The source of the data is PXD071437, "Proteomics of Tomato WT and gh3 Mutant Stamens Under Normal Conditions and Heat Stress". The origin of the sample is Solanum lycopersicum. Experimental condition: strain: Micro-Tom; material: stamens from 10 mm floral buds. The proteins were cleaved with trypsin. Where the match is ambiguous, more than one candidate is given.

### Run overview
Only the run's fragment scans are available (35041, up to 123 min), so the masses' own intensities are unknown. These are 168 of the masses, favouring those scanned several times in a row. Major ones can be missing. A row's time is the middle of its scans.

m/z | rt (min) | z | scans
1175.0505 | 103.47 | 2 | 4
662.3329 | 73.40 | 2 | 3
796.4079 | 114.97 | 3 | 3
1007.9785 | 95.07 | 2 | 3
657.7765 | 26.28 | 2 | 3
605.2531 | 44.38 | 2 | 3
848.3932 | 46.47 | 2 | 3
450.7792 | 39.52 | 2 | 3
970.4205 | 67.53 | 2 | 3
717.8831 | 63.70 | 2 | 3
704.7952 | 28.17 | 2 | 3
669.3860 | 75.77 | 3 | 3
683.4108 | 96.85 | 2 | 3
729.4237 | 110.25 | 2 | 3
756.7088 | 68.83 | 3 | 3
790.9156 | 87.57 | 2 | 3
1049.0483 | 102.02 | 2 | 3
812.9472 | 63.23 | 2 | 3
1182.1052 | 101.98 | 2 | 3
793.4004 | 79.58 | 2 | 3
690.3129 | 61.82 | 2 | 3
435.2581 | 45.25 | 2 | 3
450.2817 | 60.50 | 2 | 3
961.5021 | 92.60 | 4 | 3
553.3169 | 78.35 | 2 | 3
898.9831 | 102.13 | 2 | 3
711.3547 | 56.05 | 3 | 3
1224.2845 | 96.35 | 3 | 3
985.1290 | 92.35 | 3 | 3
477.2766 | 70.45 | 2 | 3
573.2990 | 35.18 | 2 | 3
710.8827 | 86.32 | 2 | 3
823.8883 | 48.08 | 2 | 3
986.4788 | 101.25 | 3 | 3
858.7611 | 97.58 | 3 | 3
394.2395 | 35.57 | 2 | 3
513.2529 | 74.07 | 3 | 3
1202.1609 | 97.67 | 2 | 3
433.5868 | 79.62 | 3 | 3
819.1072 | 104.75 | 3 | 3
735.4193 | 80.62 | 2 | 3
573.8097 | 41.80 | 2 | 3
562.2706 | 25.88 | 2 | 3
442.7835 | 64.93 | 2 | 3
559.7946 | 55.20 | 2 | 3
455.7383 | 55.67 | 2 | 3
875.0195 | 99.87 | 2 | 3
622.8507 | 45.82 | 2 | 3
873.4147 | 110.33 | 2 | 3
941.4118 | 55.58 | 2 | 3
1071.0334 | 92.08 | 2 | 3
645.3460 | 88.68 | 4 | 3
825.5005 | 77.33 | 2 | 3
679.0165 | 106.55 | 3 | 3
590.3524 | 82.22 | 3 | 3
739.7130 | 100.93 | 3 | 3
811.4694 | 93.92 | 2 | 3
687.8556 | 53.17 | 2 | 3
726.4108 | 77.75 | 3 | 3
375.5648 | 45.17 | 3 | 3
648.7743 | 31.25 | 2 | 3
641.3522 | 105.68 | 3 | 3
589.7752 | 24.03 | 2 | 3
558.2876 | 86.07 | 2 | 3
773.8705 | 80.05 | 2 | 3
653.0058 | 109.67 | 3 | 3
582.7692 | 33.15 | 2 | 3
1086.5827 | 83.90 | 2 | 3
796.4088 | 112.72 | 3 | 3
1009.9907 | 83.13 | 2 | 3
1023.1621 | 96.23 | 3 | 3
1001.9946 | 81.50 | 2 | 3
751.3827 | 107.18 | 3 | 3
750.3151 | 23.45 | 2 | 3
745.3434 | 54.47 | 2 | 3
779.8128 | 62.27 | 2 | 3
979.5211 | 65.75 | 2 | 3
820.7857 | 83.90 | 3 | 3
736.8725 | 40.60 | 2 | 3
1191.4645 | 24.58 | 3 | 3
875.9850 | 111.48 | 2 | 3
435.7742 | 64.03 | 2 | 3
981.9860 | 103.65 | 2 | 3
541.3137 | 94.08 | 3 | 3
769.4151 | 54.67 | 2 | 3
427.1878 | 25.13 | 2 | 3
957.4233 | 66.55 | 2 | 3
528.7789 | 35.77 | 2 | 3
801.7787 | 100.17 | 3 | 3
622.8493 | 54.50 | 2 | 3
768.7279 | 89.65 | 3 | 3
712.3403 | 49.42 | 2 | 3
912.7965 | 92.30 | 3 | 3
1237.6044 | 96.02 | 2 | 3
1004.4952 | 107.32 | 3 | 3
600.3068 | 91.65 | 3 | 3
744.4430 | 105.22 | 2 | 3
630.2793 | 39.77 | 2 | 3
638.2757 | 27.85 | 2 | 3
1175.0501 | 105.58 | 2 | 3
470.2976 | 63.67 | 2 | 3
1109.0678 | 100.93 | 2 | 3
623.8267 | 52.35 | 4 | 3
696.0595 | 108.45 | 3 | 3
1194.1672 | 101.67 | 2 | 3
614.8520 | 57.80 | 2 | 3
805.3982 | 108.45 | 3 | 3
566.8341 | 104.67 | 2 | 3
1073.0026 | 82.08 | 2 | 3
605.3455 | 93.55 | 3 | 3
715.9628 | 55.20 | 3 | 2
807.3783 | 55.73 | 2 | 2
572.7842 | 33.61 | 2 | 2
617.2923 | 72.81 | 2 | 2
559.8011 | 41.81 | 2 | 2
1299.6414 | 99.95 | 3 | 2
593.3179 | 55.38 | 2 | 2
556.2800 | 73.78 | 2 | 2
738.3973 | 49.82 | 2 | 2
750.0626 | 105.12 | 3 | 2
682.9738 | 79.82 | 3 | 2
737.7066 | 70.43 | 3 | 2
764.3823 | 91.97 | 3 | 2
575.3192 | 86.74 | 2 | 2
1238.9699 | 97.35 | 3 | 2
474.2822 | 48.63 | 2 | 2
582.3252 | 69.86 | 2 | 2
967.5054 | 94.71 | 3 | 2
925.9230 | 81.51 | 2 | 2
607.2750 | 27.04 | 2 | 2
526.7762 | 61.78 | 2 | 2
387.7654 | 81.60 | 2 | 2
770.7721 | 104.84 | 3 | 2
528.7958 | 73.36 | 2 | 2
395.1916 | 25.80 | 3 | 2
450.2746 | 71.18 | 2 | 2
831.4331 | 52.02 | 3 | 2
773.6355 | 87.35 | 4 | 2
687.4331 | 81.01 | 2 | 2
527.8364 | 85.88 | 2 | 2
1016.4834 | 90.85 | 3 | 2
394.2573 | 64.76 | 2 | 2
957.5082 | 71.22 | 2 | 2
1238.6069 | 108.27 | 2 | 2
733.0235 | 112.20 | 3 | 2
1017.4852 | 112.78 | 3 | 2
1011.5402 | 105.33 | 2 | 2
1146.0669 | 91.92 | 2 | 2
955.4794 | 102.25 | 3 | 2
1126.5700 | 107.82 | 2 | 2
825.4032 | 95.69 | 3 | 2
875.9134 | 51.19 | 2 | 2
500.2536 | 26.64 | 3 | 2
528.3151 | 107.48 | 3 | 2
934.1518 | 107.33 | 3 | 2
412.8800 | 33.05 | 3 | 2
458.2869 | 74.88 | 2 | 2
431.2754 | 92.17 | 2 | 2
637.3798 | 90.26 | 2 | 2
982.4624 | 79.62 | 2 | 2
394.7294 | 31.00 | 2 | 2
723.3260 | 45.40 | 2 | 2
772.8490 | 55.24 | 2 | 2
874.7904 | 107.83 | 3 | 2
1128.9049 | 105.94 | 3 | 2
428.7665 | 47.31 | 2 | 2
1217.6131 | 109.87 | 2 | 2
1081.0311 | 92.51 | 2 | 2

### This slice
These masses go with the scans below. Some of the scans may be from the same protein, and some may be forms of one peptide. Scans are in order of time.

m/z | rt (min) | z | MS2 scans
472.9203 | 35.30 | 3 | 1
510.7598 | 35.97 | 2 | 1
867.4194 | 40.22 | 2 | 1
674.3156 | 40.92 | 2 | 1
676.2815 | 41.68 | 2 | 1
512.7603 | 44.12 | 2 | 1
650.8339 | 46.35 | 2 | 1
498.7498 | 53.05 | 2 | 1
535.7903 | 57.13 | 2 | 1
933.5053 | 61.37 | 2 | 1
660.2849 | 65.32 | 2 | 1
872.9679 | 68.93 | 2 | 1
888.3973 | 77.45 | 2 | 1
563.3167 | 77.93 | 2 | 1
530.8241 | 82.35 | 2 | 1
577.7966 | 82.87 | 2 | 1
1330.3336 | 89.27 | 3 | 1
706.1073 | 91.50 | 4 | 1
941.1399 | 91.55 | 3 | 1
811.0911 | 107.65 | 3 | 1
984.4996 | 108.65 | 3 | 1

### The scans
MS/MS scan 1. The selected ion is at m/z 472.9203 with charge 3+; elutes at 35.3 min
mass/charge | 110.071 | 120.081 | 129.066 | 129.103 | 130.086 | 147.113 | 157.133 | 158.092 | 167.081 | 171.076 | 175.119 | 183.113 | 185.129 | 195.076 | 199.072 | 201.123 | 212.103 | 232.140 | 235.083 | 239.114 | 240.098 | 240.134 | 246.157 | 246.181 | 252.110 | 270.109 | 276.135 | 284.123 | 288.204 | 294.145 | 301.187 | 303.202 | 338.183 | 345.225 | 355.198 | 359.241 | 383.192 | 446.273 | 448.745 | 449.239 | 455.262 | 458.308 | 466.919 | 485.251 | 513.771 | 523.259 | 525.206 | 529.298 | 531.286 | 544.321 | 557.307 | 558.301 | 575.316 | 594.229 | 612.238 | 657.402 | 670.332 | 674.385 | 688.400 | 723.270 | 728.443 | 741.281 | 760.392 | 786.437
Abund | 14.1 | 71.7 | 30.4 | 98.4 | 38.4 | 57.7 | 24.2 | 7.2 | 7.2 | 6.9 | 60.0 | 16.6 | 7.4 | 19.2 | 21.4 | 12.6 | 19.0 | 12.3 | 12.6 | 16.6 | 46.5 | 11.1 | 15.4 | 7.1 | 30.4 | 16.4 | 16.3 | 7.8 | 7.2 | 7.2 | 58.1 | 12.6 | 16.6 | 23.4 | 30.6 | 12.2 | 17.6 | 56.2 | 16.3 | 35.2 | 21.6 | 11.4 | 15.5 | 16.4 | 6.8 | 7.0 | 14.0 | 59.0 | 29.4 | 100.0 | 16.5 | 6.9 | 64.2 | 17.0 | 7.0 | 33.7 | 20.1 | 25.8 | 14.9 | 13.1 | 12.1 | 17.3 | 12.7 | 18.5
Possible peptides:
1) QQVFQEKPEGVK (99%)
Source protein: Seed biotin-containing protein SBP65 (LOC101259649, A0A3Q7HC92)
Assignments:
* 120.081 = immonium F
* 129.103 = y1-H2O
* 130.086 = y1-NH3
* 147.113 = y1
* 239.114 = b2-H2O
* 240.098 = b2-NH3
* 246.181 = y2
* 284.123 = internal PEG
* 303.202 = y3
* 338.183 = b3-H2O
* 355.198 = internal EKP
* 383.192 = internal PEGV
* 448.745 = y8-H2O 2+
* 449.239 = y8-NH3 2+
* 466.919 = precursor-H2O 3+
* 485.251 = b4-H2O
* 529.298 = y5
* 531.286 = y9 2+
* 786.437 = y7
Probable second peptide in the scan: NHTGDSEVESALR [z=3] - y1 175.119, b2 252.110, y2 288.204, y3 359.241, y4 446.273, b5 525.206, y5 575.316, b6 612.238, y6 674.385, b7 741.281

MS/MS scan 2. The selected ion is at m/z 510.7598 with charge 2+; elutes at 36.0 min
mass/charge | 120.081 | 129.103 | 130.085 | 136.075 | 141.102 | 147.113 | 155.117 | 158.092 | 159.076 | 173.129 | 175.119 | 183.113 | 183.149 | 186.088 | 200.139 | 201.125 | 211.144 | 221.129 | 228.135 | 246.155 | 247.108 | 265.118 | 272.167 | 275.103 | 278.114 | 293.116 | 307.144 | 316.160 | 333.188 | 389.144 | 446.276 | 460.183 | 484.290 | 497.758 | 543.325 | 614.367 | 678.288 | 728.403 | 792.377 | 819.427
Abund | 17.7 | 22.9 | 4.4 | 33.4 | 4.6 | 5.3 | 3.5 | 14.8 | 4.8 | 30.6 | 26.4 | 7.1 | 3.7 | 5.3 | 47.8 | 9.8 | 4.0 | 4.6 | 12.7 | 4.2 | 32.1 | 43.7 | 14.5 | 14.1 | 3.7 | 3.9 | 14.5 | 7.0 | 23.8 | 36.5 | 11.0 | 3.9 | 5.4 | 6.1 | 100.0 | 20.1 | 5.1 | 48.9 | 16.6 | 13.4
Possible peptides:
1) EYNAPISAR (99%)
Source protein: Monothiol glutaredoxin-S15 (LOC101266646, A0A3Q7GZR2)
Assignments:
* 136.075 = immonium Y
* 158.092 = y1-NH3
* 159.076 = internal SA
* 173.129 = internal IS-CO
* 175.119 = y1
* 183.113 = internal IS-H2O
* 183.149 = internal PI-CO
* 186.088 = internal NA
* 201.125 = internal IS
* 211.144 = internal PI
* 246.155 = y2
* 265.118 = a2
* 272.167 = y5 2+
* 275.103 = b2-H2O
* 278.114 = internal YN
* 293.116 = b2
* 316.160 = y3-NH3
* 333.188 = y3
* 389.144 = b3-H2O
* 446.276 = y4
* 460.183 = b4-H2O
* 543.325 = y5
* 614.367 = y6
* 728.403 = y7

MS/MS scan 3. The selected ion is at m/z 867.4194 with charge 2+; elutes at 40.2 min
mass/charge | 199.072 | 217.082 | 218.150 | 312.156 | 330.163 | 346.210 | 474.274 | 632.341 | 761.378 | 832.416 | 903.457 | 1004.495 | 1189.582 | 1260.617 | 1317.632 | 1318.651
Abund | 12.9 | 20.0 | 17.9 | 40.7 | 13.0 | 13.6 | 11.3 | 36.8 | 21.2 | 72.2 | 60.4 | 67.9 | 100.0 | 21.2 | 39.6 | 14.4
Possible peptides:
1) DTLSGAGQTAAESAQQAK (99%)
Source protein: Seed biotin-containing protein SBP65 (LOC101259649, A0A3Q7HC92)
Assignments:
* 199.072 = b2-H2O
* 217.082 = b2
* 218.150 = y2
* 312.156 = b3-H2O
* 330.163 = b3
* 346.210 = y3
* 474.274 = y4
* 632.341 = y6
* 761.378 = y7
* 832.416 = y8
* 903.457 = y9
* 1004.495 = y10
* 1189.582 = y12
* 1260.617 = y13
* 1317.632 = y14

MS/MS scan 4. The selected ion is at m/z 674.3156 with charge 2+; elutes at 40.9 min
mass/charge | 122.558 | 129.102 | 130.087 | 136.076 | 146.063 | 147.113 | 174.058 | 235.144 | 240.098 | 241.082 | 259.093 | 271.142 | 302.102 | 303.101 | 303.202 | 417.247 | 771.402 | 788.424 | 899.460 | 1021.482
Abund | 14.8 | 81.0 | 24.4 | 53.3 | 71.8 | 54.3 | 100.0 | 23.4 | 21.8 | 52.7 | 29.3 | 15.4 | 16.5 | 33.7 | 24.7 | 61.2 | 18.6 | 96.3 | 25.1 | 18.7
Possible peptides:
1) (+42.01)-MEEQNGTVNGVK (99%)
Source protein: RRM domain-containing protein (LOC101263479, A0A3Q7FDP2)
Assignments:
* 129.102 = y1-H2O
* 130.087 = y1-NH3
* 146.063 = a1
* 147.113 = y1
* 174.058 = b1
* 241.082 = internal EE-H2O
* 259.093 = internal EE
* 271.142 = internal VNG
* 303.101 = b2
* 303.202 = y3
* 417.247 = y4
* 771.402 = y8-NH3
* 788.424 = y8
* 899.460 = y9-NH3

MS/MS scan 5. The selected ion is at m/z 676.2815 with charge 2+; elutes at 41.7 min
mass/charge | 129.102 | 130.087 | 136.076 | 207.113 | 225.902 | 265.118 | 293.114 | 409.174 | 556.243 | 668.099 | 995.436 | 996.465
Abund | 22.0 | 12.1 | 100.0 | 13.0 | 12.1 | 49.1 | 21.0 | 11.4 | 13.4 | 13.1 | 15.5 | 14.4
Possible peptides:
1) YEEM(+15.99)VQFM(+15.99)DK (90%)
Source protein: 14-3-3 protein 10 (TFT10, P93207)
Assignments:
* 129.102 = y1-H2O
* 130.087 = y1-NH3
* 136.076 = immonium Y
* 265.118 = a2
* 293.114 = b2
* 409.174 = y3
* 556.243 = y4

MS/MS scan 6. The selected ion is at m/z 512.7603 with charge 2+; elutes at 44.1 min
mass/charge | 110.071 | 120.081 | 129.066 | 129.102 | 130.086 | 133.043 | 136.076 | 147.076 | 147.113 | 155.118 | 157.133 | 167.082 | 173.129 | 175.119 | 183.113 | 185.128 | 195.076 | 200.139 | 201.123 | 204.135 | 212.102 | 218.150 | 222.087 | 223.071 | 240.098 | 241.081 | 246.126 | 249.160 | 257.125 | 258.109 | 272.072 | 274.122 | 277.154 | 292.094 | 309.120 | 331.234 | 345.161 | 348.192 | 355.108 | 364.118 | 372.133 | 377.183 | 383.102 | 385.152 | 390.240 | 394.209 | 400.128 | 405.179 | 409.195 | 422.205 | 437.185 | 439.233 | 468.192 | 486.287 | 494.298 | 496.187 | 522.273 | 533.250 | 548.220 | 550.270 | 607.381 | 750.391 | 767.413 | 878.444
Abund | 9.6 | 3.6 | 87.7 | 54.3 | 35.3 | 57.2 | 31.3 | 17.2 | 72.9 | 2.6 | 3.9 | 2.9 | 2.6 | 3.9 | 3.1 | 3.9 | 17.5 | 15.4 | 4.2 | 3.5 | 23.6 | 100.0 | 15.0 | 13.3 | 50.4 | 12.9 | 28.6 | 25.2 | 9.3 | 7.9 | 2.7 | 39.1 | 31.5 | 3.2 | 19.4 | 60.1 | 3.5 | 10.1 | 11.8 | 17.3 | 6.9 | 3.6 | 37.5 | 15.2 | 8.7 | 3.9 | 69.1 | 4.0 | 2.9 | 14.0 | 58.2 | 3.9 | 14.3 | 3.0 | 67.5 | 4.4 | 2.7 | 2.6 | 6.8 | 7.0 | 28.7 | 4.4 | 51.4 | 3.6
Possible peptides:
1) EQC(+57.02)LYLAK (99%)
Source protein: 14-3-3 protein 10 (TFT10, P93207) (or a close relative)
Assignments:
* 129.102 = y1-H2O
* 130.086 = y1-NH3
* 133.043 = immonium C(cam)
* 136.076 = immonium Y
* 147.113 = y1
* 157.133 = internal LA-CO
* 185.128 = internal LA
* 200.139 = y2-H2O
* 201.123 = y2-NH3
* 218.150 = y2
* 240.098 = b2-H2O
* 241.081 = b2-NH3
* 246.126 = internal C(+57.02)L-CO
* 249.160 = internal LY-CO
* 258.109 = b2
* 274.122 = internal C(+57.02)L
* 277.154 = internal LY
* 331.234 = y3
* 348.192 = internal YLA
* 390.240 = internal LYL
* 400.128 = b3-H2O
* 437.185 = internal C(+57.02)LY
* 494.298 = y4
* 550.270 = internal C(+57.02)LYL
* 607.381 = y5
* 750.391 = y6-NH3
* 767.413 = y6
* 878.444 = y7-NH3

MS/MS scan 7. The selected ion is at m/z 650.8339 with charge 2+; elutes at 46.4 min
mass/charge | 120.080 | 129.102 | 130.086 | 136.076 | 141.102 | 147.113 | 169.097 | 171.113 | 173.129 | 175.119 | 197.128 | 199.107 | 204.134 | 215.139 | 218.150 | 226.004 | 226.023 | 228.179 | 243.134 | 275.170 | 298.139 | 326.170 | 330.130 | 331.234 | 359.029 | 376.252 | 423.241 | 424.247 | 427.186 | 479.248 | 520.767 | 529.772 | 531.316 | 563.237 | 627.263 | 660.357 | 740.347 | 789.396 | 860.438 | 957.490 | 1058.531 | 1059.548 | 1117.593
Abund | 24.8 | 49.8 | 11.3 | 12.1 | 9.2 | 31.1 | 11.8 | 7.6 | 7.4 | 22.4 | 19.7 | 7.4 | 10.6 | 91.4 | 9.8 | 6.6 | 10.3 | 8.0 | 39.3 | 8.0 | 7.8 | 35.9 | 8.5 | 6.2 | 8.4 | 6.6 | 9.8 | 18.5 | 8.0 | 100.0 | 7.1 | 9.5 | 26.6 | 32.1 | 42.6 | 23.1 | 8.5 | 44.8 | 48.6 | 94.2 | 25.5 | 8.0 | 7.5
Possible peptides:
1) EITPAEEAEIAK (99%)
Source protein: Large ribosomal subunit protein uL22c (LOC101254078, A0A3Q7G1B5)
Assignments:
* 129.102 = y1-H2O
* 130.086 = y1-NH3
* 141.102 = internal PA-CO
* 147.113 = y1
* 169.097 = internal PA
* 171.113 = internal TP-CO
* 199.107 = internal TP
* 215.139 = a2
* 218.150 = y2
* 243.134 = b2
* 298.139 = internal PAE
* 326.170 = b3-H2O
* 330.130 = internal AEE
* 331.234 = y3
* 427.186 = internal PAEE
* 479.248 = y9 2+
* 520.767 = y10-H2O 2+
* 529.772 = y10 2+
* 531.316 = y5
* 627.263 = internal PAEEAE
* 660.357 = y6
* 789.396 = y7
* 860.438 = y8
* 957.490 = y9
* 1058.531 = y10

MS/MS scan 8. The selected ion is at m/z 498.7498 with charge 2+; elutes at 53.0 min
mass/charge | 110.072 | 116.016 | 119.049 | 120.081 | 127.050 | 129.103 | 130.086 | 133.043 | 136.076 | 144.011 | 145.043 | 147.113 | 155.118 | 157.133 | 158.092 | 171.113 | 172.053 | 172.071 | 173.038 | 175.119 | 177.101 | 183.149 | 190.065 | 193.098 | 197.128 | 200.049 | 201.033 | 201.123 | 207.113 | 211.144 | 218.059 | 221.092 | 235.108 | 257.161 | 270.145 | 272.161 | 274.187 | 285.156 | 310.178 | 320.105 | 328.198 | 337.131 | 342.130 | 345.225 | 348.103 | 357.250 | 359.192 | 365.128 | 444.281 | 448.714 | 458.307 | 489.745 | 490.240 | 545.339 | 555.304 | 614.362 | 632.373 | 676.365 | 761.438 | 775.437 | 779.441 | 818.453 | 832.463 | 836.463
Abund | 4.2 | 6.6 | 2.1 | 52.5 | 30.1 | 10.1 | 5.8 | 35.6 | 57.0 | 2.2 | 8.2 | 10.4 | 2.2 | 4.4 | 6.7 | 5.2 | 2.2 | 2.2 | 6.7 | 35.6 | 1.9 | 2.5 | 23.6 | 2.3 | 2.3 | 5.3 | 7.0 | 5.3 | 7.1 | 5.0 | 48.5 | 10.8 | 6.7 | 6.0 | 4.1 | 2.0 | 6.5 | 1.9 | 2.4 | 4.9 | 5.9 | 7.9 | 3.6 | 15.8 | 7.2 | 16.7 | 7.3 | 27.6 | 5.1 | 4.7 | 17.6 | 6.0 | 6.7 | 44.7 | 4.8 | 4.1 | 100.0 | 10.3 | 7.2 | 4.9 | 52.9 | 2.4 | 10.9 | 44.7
Possible peptides:
1) C(+57.02)GFSSLAVR (99%)
Source protein: Monothiol glutaredoxin-S15 (LOC101266646, A0A3Q7GZR2)
Assignments:
* 120.081 = immonium F
* 133.043 = a1
* 158.092 = y1-NH3
* 171.113 = internal AV
* 175.119 = y1
* 190.065 = a2
* 200.049 = b2-H2O
* 201.123 = internal SL
* 207.113 = internal FS-CO
* 218.059 = b2
* 235.108 = internal FS
* 257.161 = y2-NH3
* 272.161 = internal SLA
* 274.187 = y2
* 328.198 = y3-NH3
* 337.131 = a3
* 345.225 = y3
* 359.192 = internal SSLA
* 365.128 = b3
* 458.307 = y4
* 489.745 = precursor-H2O 2+
* 490.240 = precursor-NH3 2+
* 545.339 = y5
* 614.362 = y6-H2O
* 632.373 = y6
* 779.441 = y7
* 818.453 = y8-H2O
* 836.463 = y8

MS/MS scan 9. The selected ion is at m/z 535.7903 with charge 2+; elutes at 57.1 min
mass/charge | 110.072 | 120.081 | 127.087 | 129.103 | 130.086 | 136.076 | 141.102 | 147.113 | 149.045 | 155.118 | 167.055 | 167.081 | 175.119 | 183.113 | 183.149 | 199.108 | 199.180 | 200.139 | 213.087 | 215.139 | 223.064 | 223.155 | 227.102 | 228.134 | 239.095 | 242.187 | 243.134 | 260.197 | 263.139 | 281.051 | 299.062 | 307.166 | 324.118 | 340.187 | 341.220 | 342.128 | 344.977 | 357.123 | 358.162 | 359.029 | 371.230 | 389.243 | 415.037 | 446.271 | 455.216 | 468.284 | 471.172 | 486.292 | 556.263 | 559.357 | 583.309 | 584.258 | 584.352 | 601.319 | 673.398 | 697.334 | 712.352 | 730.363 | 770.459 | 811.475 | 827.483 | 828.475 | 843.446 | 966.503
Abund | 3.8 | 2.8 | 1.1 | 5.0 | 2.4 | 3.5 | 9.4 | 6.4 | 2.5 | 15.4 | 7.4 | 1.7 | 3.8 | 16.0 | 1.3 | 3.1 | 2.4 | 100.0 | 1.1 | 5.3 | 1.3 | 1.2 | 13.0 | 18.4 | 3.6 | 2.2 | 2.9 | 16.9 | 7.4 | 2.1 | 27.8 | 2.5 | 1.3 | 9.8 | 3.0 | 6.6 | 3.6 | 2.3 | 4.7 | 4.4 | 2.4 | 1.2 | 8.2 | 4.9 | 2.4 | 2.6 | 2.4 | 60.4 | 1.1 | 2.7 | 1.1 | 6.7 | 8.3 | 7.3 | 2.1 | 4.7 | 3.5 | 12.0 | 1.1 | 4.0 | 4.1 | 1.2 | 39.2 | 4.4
Possible peptides:
1) NILEDPELK (99%)
Source protein: Monothiol glutaredoxin-S15 (LOC101266646, A0A3Q7GZR2)
Assignments:
* 129.103 = y1-H2O
* 130.086 = y1-NH3
* 147.113 = y1
* 199.108 = internal PE-CO
* 200.139 = a2
* 213.087 = internal DP
* 215.139 = internal LE-CO
* 227.102 = internal PE
* 228.134 = b2
* 242.187 = y2-H2O
* 243.134 = internal LE
* 260.197 = y2
* 324.118 = internal EDP-H2O
* 340.187 = internal PEL
* 341.220 = b3
* 342.128 = internal EDP
* 358.162 = internal LED
* 371.230 = y3-H2O
* 389.243 = y3
* 455.216 = internal LEDP
* 468.284 = y4-H2O
* 471.172 = internal EDPE
* 486.292 = y4
* 583.309 = y5-H2O
* 601.319 = y5
* 712.352 = y6-H2O
* 730.363 = y6
* 843.446 = y7

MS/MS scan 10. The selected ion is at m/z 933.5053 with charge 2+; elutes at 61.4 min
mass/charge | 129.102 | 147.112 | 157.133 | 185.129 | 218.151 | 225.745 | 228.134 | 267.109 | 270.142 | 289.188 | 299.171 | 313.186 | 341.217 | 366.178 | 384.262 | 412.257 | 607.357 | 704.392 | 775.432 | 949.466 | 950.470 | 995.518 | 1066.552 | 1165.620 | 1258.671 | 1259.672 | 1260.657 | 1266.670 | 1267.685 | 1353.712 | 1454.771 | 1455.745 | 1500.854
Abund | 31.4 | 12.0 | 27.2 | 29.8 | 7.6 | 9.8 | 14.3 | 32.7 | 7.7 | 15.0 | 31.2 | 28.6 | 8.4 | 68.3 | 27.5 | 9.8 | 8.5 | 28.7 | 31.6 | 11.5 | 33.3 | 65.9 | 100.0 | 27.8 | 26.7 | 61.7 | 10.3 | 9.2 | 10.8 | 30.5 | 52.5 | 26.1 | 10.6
Possible peptides:
1) AIAGVTSTVAGYAGGTTVAAK (99%)
Source protein: Seed biotin-containing protein SBP65 (LOC101259649, A0A3Q7HC92)
Assignments:
* 129.102 = y1-H2O
* 147.112 = y1
* 157.133 = a2
* 185.129 = b2
* 218.151 = y2
* 228.134 = internal AGV
* 289.188 = y3
* 313.186 = b4
* 341.217 = internal IAGV
* 384.262 = a5
* 412.257 = b5
* 704.392 = y8
* 775.432 = y9
* 995.518 = y11
* 1066.552 = y12
* 1165.620 = y13
* 1266.670 = y14
* 1353.712 = y15
* 1454.771 = y16

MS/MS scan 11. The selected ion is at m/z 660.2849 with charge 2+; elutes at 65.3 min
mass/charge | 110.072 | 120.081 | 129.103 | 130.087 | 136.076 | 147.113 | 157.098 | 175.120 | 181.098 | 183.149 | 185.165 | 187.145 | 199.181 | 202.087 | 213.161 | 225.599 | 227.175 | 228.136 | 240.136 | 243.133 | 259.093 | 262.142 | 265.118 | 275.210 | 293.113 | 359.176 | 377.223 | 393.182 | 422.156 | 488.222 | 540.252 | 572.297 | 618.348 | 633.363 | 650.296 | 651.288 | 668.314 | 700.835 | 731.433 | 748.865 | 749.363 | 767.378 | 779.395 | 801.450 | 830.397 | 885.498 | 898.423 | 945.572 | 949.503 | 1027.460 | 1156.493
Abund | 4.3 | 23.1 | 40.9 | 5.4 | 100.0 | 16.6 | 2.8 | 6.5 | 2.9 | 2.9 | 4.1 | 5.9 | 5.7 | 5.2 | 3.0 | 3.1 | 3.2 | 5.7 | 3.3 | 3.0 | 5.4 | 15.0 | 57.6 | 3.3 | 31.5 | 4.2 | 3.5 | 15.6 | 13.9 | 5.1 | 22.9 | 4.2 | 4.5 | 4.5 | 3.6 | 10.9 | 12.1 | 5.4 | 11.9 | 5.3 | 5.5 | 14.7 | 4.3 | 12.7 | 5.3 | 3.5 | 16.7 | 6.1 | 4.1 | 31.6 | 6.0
Possible peptides:
1) YEEMVQFMDK (99%)
Source protein: 14-3-3 protein 10 (TFT10, P93207)
Assignments:
* 120.081 = immonium F
* 129.103 = y1-H2O
* 130.087 = y1-NH3
* 136.076 = immonium Y
* 147.113 = y1
* 228.136 = internal VQ
* 259.093 = internal EE
* 262.142 = y2
* 265.118 = a2
* 293.113 = b2
* 359.176 = internal MVQ
* 393.182 = y3
* 422.156 = b3
* 488.222 = internal EMVQ
* 540.252 = y4
* 650.296 = y5-H2O
* 651.288 = precursor-H2O 2+
* 668.314 = y5
* 749.363 = y6-H2O
* 767.378 = y6
* 898.423 = y7
* 1027.460 = y8
* 1156.493 = y9

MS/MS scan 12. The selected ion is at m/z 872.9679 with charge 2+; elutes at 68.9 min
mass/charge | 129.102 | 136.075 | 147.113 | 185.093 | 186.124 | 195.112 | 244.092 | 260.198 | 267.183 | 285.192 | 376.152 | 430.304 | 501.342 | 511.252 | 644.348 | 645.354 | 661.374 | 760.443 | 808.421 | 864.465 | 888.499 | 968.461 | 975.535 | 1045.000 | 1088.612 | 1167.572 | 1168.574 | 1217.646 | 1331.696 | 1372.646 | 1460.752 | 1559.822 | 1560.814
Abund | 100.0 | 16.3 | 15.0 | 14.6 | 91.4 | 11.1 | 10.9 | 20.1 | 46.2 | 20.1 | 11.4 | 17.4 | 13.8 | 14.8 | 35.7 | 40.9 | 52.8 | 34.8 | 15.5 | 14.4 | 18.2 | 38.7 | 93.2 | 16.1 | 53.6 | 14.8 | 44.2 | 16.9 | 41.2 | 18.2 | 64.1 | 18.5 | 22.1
Possible peptides:
1) GKVENELSQVC(+57.02)AGILK (99%)
Source protein: 14-3-3 protein 10 (TFT10, P93207)
Assignments:
* 129.102 = y1-H2O
* 147.113 = y1
* 186.124 = b2
* 244.092 = internal EN
* 260.198 = y2
* 267.183 = b3-H2O
* 285.192 = b3
* 430.304 = y4
* 501.342 = y5
* 511.252 = b5-NH3
* 644.348 = y6-NH3
* 661.374 = y6
* 760.443 = y7
* 864.465 = precursor-NH3 2+
* 888.499 = y8
* 968.461 = b9-NH3
* 975.535 = y9
* 1088.612 = y10
* 1217.646 = y11
* 1331.696 = y12
* 1372.646 = b13
* 1460.752 = y13
* 1559.822 = y14
* 1560.814 = y14 13C

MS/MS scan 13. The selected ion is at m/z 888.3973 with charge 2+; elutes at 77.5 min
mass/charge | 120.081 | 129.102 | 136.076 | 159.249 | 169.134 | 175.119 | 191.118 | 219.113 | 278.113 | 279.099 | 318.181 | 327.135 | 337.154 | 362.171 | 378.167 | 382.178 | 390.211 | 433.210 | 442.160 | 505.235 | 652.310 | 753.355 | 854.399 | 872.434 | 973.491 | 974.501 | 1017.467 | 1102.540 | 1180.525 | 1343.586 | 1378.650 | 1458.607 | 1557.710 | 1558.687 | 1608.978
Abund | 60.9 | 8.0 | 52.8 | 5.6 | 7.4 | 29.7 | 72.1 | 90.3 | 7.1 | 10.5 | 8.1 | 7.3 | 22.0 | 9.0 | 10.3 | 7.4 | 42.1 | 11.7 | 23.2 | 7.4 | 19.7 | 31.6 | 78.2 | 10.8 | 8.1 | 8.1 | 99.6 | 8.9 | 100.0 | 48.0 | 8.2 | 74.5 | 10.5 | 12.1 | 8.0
Possible peptides:
1) AFVDYYYTTFDTNR (99%)
Source protein: NTF2 domain-containing protein (A0A3Q7F190)
Assignments:
* 120.081 = immonium F
* 136.076 = immonium Y
* 175.119 = y1
* 191.118 = a2
* 219.113 = b2
* 279.099 = internal DY
* 318.181 = b3
* 327.135 = internal YY
* 362.171 = internal FVD
* 378.167 = internal VDY
* 390.211 = y3
* 433.210 = b4
* 442.160 = internal DYY
* 505.235 = y4
* 652.310 = y5
* 753.355 = y6
* 854.399 = y7
* 1017.467 = y8
* 1180.525 = y9
* 1343.586 = y10
* 1458.607 = y11
* 1557.710 = y12

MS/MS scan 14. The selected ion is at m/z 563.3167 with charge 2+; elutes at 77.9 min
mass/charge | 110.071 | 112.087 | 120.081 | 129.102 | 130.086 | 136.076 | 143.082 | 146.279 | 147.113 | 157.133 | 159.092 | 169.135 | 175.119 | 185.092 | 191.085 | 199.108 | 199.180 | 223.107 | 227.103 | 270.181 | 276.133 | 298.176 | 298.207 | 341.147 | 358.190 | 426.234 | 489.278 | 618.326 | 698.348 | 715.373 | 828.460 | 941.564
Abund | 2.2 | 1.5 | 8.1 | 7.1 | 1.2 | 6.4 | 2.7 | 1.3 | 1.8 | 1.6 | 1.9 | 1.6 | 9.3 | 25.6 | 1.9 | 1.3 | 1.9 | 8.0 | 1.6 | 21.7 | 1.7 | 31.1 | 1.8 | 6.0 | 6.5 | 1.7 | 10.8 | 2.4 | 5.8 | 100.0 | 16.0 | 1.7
Possible peptides:
1) (+42.01)-AALIPENLSR (99%)
Source protein: 14-3-3 protein 10 (TFT10, P93207)
Assignments:
* 112.087 = immonium R-NH3
* 175.119 = y1
* 185.092 = b2
* 199.108 = internal PE-CO
* 227.103 = internal PE
* 270.181 = a3
* 298.176 = b3
* 341.147 = internal PEN
* 358.190 = y6 2+
* 489.278 = y4
* 618.326 = y5
* 698.348 = y6-NH3
* 715.373 = y6
* 828.460 = y7

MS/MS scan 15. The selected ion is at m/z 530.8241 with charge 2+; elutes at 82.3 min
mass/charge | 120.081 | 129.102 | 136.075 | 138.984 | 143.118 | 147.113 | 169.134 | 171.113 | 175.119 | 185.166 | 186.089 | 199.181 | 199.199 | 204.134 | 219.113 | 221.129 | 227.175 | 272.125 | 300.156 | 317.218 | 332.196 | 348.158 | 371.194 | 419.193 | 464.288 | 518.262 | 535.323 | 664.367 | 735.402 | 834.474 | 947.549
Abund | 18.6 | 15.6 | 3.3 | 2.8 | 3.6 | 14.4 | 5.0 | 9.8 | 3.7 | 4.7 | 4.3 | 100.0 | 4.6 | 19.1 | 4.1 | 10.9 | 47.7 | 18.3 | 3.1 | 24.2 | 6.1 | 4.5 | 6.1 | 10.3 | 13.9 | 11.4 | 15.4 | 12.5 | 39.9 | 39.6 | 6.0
Possible peptides:
1) LLVAEAFLGK (99%)
Source protein: Large ribosomal subunit protein uL22c (LOC101254078, A0A3Q7G1B5)
Assignments:
* 120.081 = immonium F
* 129.102 = y1-H2O
* 143.118 = internal VA-CO
* 147.113 = y1
* 171.113 = internal VA
* 199.181 = a2
* 204.134 = y2
* 219.113 = internal AF
* 227.175 = b2
* 272.125 = internal AEA
* 300.156 = internal VAE
* 317.218 = y3
* 332.196 = internal AFL
* 348.158 = internal EAF
* 371.194 = internal VAEA
* 419.193 = internal AEAF
* 464.288 = y4
* 535.323 = y5
* 664.367 = y6
* 735.402 = y7
* 834.474 = y8
* 947.549 = y9

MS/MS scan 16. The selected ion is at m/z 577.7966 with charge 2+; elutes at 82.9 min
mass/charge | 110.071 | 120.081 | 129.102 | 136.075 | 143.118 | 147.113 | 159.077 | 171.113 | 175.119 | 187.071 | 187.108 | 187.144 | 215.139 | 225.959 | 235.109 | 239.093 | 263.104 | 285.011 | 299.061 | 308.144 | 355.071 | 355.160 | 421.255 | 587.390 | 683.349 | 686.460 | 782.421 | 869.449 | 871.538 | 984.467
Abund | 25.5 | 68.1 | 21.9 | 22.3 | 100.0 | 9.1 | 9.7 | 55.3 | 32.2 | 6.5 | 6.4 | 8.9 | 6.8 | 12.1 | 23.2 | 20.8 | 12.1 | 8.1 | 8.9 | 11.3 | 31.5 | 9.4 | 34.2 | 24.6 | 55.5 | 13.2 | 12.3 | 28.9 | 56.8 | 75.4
Possible peptides:
1) AVDSVFDFVR (99%)
Source protein: Uncharacterized protein (LOC101249894, A0A3Q7FHN0)
Assignments:
* 120.081 = immonium F
* 143.118 = a2
* 171.113 = b2
* 175.119 = y1
* 187.108 = internal SV
* 235.109 = internal FD-CO
* 263.104 = internal FD
* 355.160 = b4-H2O
* 421.255 = y3
* 683.349 = y5
* 782.421 = y6
* 869.449 = y7
* 984.467 = y8

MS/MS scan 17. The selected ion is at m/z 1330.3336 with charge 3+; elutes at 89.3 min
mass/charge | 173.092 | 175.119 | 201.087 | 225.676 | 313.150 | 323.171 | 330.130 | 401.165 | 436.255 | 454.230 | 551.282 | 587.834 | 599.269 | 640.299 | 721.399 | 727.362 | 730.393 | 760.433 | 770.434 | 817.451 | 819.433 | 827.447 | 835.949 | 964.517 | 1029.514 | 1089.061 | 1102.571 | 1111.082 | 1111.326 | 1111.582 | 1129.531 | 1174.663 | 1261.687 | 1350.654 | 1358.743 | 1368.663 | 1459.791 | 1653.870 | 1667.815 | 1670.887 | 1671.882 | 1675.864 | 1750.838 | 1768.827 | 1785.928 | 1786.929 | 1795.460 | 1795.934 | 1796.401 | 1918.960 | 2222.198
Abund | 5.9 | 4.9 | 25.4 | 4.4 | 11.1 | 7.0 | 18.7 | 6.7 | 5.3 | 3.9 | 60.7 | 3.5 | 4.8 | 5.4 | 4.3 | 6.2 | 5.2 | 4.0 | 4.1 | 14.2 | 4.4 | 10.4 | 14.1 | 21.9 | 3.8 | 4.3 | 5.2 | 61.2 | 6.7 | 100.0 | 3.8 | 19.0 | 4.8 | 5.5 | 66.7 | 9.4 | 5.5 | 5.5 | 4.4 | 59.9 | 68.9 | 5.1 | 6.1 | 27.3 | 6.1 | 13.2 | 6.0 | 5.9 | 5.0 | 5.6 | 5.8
Possible peptides: unidentified

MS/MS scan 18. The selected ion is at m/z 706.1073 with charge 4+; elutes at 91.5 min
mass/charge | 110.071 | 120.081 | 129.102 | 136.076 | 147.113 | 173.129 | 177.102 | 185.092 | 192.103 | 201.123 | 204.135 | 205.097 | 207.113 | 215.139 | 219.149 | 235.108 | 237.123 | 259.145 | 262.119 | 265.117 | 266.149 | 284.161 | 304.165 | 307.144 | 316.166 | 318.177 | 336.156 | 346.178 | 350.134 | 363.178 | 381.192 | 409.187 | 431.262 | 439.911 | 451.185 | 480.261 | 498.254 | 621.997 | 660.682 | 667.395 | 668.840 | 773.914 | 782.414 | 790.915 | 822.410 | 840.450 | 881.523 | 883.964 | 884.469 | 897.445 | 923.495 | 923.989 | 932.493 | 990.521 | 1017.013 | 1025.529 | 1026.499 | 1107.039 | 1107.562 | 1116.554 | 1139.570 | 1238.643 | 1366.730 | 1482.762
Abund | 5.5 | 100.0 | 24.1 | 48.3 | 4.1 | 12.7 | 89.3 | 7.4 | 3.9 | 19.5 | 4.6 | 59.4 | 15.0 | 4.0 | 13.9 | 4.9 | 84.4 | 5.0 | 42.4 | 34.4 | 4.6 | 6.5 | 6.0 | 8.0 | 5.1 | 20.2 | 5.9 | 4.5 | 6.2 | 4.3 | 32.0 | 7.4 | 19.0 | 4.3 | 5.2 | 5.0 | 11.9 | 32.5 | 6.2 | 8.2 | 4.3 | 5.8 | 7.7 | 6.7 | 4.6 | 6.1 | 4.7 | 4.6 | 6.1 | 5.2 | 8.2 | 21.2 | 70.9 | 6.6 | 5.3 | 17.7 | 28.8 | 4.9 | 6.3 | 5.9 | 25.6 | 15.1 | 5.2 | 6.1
Possible peptides:
1) GFGFVTYADPSVVDKVIEDDHVINGK (99%)
Source protein: RRM domain-containing protein (LOC101263479, A0A3Q7FDP2)
Assignments:
* 110.071 = immonium H
* 120.081 = immonium F
* 129.102 = y1-H2O
* 136.076 = immonium Y
* 147.113 = y1
* 173.129 = internal VT-CO
* 177.102 = a2
* 185.092 = internal PS
* 201.123 = internal VT
* 204.135 = y2
* 205.097 = b2
* 207.113 = internal YA-CO
* 235.108 = internal YA
* 237.123 = internal TY-CO
* 262.119 = b3
* 265.117 = internal TY
* 266.149 = internal PSV-H2O
* 284.161 = internal PSV
* 304.165 = internal GFV
* 318.177 = y3
* 336.156 = internal TYA
* 350.134 = internal YAD
* 381.192 = a4
* 409.187 = b4
* 431.262 = y4
* 451.185 = internal TYAD
* 498.254 = internal PSVVD
* 621.997 = y17 3+
* 667.395 = y6
* 782.414 = y7
* 790.915 = y14 2+
* 840.450 = y15 2+
* 883.964 = y16 2+
* 884.469 = y16 2+ 13C
* 897.445 = y8
* 923.495 = y17-H2O 2+
* 923.989 = y17-NH3 2+
* 932.493 = y17 2+
* 1017.013 = y19-NH3 2+
* 1025.529 = y19 2+
* 1026.499 = y9
* 1139.570 = y10
* 1238.643 = y11
* 1366.730 = y12

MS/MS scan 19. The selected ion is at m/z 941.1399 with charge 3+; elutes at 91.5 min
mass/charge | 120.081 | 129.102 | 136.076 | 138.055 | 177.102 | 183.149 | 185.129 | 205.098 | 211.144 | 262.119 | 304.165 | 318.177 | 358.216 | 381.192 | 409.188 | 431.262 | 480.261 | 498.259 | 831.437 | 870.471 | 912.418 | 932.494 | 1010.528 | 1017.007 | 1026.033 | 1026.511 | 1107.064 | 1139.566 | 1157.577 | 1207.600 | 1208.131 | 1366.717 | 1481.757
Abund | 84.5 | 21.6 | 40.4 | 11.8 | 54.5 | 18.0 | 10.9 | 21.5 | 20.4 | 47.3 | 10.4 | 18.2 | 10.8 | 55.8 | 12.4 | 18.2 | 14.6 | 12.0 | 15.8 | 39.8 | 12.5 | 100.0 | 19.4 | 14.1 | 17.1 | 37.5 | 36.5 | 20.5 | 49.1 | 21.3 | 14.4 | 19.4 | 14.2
Same neutral mass as scan 18, in a different charge state and at about the same time. The peaks in common include that scan's b2, b3, b4, y3, y4, y10, y12 and y17 2+.
Possible peptides:
1) GFGFVTYADPSVVDKVIEDDHVINGK (90%)
Source protein: RRM domain-containing protein (LOC101263479, A0A3Q7FDP2)
Assignments:
* 120.081 = immonium F
* 129.102 = y1-H2O
* 136.076 = immonium Y
* 177.102 = a2
* 205.098 = b2
* 262.119 = b3
* 304.165 = internal GFV
* 318.177 = y3
* 381.192 = a4
* 409.188 = b4
* 431.262 = y4
* 498.259 = internal PSVVD
* 831.437 = y15-H2O 2+
* 932.494 = y17 2+
* 1017.007 = y19-NH3 2+
* 1107.064 = y20 2+
* 1139.566 = y10
* 1157.577 = y21 2+
* 1366.717 = y12
* 1481.757 = y13

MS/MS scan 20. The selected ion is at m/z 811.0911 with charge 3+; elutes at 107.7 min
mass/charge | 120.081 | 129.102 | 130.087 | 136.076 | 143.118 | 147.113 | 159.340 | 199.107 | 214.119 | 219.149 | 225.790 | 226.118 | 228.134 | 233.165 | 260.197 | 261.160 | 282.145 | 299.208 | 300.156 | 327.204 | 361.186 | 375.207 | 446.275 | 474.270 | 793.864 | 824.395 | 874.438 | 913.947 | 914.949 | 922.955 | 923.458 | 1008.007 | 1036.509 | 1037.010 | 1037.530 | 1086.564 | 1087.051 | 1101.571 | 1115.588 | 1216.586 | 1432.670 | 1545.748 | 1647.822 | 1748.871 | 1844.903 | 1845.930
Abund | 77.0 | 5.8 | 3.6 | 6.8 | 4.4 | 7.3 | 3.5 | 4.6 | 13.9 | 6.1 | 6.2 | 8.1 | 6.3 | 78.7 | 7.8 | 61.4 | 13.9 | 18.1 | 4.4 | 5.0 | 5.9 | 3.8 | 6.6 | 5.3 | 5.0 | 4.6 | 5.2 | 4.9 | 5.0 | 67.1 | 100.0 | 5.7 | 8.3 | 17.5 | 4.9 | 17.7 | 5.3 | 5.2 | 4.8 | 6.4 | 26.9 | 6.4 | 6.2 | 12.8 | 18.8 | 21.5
Possible peptides:
1) IFVGGIPTTISEDEFRDFFLK (99%)
Source protein: RRM domain-containing protein (LOC101263479, A0A3Q7FDP2)
Assignments:
* 120.081 = immonium F
* 129.102 = y1-H2O
* 130.087 = y1-NH3
* 147.113 = y1
* 199.107 = internal PT
* 214.119 = internal VGG
* 228.134 = internal GGI
* 233.165 = a2
* 260.197 = y2
* 261.160 = b2
* 282.145 = internal PTT-H2O
* 300.156 = internal PTT
* 327.204 = internal VGGI
* 361.186 = internal FVGG
* 446.275 = a5
* 474.270 = b5
* 913.947 = y15-H2O 2+
* 922.955 = y15 2+
* 923.458 = y15 2+ 13C
* 1008.007 = y17 2+
* 1036.509 = y18 2+
* 1037.010 = y18 2+ 13C
* 1101.571 = y8
* 1216.586 = y9
* 1432.670 = y11
* 1545.748 = y12
* 1844.903 = y15

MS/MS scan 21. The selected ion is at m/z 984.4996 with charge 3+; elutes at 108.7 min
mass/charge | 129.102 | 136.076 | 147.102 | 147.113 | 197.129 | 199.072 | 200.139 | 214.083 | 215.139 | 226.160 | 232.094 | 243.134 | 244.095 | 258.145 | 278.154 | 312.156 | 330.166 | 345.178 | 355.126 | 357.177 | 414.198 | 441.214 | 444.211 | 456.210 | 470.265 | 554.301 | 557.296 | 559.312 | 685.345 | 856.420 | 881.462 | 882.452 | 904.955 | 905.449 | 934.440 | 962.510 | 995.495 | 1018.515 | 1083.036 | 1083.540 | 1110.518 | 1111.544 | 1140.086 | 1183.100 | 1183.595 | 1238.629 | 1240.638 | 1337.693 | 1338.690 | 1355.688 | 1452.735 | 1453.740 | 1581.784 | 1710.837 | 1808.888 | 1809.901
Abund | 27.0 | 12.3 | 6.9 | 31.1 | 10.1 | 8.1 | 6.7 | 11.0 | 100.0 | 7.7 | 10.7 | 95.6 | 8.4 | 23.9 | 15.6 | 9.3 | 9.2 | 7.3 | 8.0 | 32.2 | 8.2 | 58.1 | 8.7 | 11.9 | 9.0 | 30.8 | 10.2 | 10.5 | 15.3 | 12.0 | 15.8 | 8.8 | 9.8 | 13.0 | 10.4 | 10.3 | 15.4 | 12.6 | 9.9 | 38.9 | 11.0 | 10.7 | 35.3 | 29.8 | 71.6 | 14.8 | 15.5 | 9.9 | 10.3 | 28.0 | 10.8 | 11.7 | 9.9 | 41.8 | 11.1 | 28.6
Possible peptides:
1) LESSGLSLENIVEQDVKDNPVMIYMK (99%)
Source protein: Monothiol glutaredoxin-S15 (LOC101266646, A0A3Q7GZR2)
Assignments:
* 129.102 = y1-H2O
* 136.076 = immonium Y
* 147.113 = y1
* 197.129 = internal PV
* 214.083 = internal SSG-H2O
* 215.139 = a2
* 232.094 = internal SSG
* 243.134 = b2
* 244.095 = internal EN
* 258.145 = internal SGL
* 278.154 = y2
* 312.156 = b3-H2O
* 330.166 = b3
* 345.178 = internal SSGL
* 357.177 = internal LEN
* 441.214 = y3
* 444.211 = internal SLEN
* 456.210 = b5-H2O
* 470.265 = internal LENI
* 554.301 = y4
* 685.345 = y5
* 881.462 = y7
* 904.955 = y15 2+
* 905.449 = y15 2+ 13C
* 995.495 = y8
* 1018.515 = y17 2+
* 1083.036 = y18 2+
* 1183.100 = y20 2+
* 1183.595 = y20 2+ 13C
* 1238.629 = y10
* 1337.693 = y11
* 1338.690 = y11 13C
* 1452.735 = y12
* 1453.740 = y12 13C
* 1808.888 = y15

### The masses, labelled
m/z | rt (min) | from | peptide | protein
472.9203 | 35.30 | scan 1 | QQVFQEKPEGVK | Seed biotin-containing protein SBP65 (A0A3Q7HC92)
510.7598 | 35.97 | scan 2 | EYNAPISAR | Monothiol glutaredoxin-S15 (A0A3Q7GZR2)
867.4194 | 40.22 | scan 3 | DTLSGAGQTAAESAQQAK | Seed biotin-containing protein SBP65 (A0A3Q7HC92)
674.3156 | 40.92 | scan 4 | (+42.01)-MEEQNGTVNGVK | RRM domain-containing protein (A0A3Q7FDP2)
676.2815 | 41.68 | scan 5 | YEEM(+15.99)VQFM(+15.99)DK | TFT10
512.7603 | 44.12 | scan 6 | EQC(+57.02)LYLAK | TFT10 (or a close relative)
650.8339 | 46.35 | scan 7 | EITPAEEAEIAK | Large ribosomal subunit protein uL22c (A0A3Q7G1B5)
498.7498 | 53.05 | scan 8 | C(+57.02)GFSSLAVR | Monothiol glutaredoxin-S15 (A0A3Q7GZR2)
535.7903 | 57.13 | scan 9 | NILEDPELK | Monothiol glutaredoxin-S15 (A0A3Q7GZR2)
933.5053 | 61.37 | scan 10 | AIAGVTSTVAGYAGGTTVAAK | Seed biotin-containing protein SBP65 (A0A3Q7HC92)
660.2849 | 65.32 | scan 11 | YEEMVQFMDK | TFT10
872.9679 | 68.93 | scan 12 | GKVENELSQVC(+57.02)AGILK | TFT10
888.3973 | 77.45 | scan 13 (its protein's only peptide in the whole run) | AFVDYYYTTFDTNR | NTF2 domain-containing protein (A0A3Q7F190) (rests on one peptide)
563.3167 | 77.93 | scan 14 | (+42.01)-AALIPENLSR | TFT10
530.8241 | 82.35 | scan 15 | LLVAEAFLGK | Large ribosomal subunit protein uL22c (A0A3Q7G1B5)
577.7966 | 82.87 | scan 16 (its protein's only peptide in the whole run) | AVDSVFDFVR | Uncharacterized protein (A0A3Q7FHN0) (rests on one peptide)
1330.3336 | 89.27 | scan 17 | unlabelled | -
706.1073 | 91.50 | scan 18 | GFGFVTYADPSVVDKVIEDDHVINGK | RRM domain-containing protein (A0A3Q7FDP2)
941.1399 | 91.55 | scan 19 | GFGFVTYADPSVVDKVIEDDHVINGK | RRM domain-containing protein (A0A3Q7FDP2)
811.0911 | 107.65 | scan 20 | IFVGGIPTTISEDEFRDFFLK | RRM domain-containing protein (A0A3Q7FDP2)
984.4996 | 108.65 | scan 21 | LESSGLSLENIVEQDVKDNPVMIYMK | Monothiol glutaredoxin-S15 (A0A3Q7GZR2)

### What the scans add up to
- Scans 1, 3 and 10: 3 peptides of Seed biotin-containing protein SBP65 (LOC101259649, A0A3Q7HC92). These scans cover residues 82-93, 222-239 and 365-385 of its 532 residues.
- Scans 2, 8, 9 and 21: 4 peptides of Monothiol glutaredoxin-S15 (LOC101266646, A0A3Q7GZR2). These scans cover residues 56-81, 89-97 and 101-118 of its 170 residues.
- Scans 4, 18, 19 and 20: 3 peptides of RRM domain-containing protein (LOC101263479, A0A3Q7FDP2). These scans cover residues 1-12, 90-115 and 139-159 of its 389 residues.
- Scans 5, 6, 11, 12 and 14: 4 peptides of 14-3-3 protein 10 (TFT10, P93207). These scans cover residues 2-19, 27-36 and 97-112 of its 252 residues. 1 of the peptides could also come from a close relative.
- Scans 7 and 15: 2 peptides of Large ribosomal subunit protein uL22c (LOC101254078, A0A3Q7G1B5). These scans cover residues 176-185 and 216-227 of its 271 residues.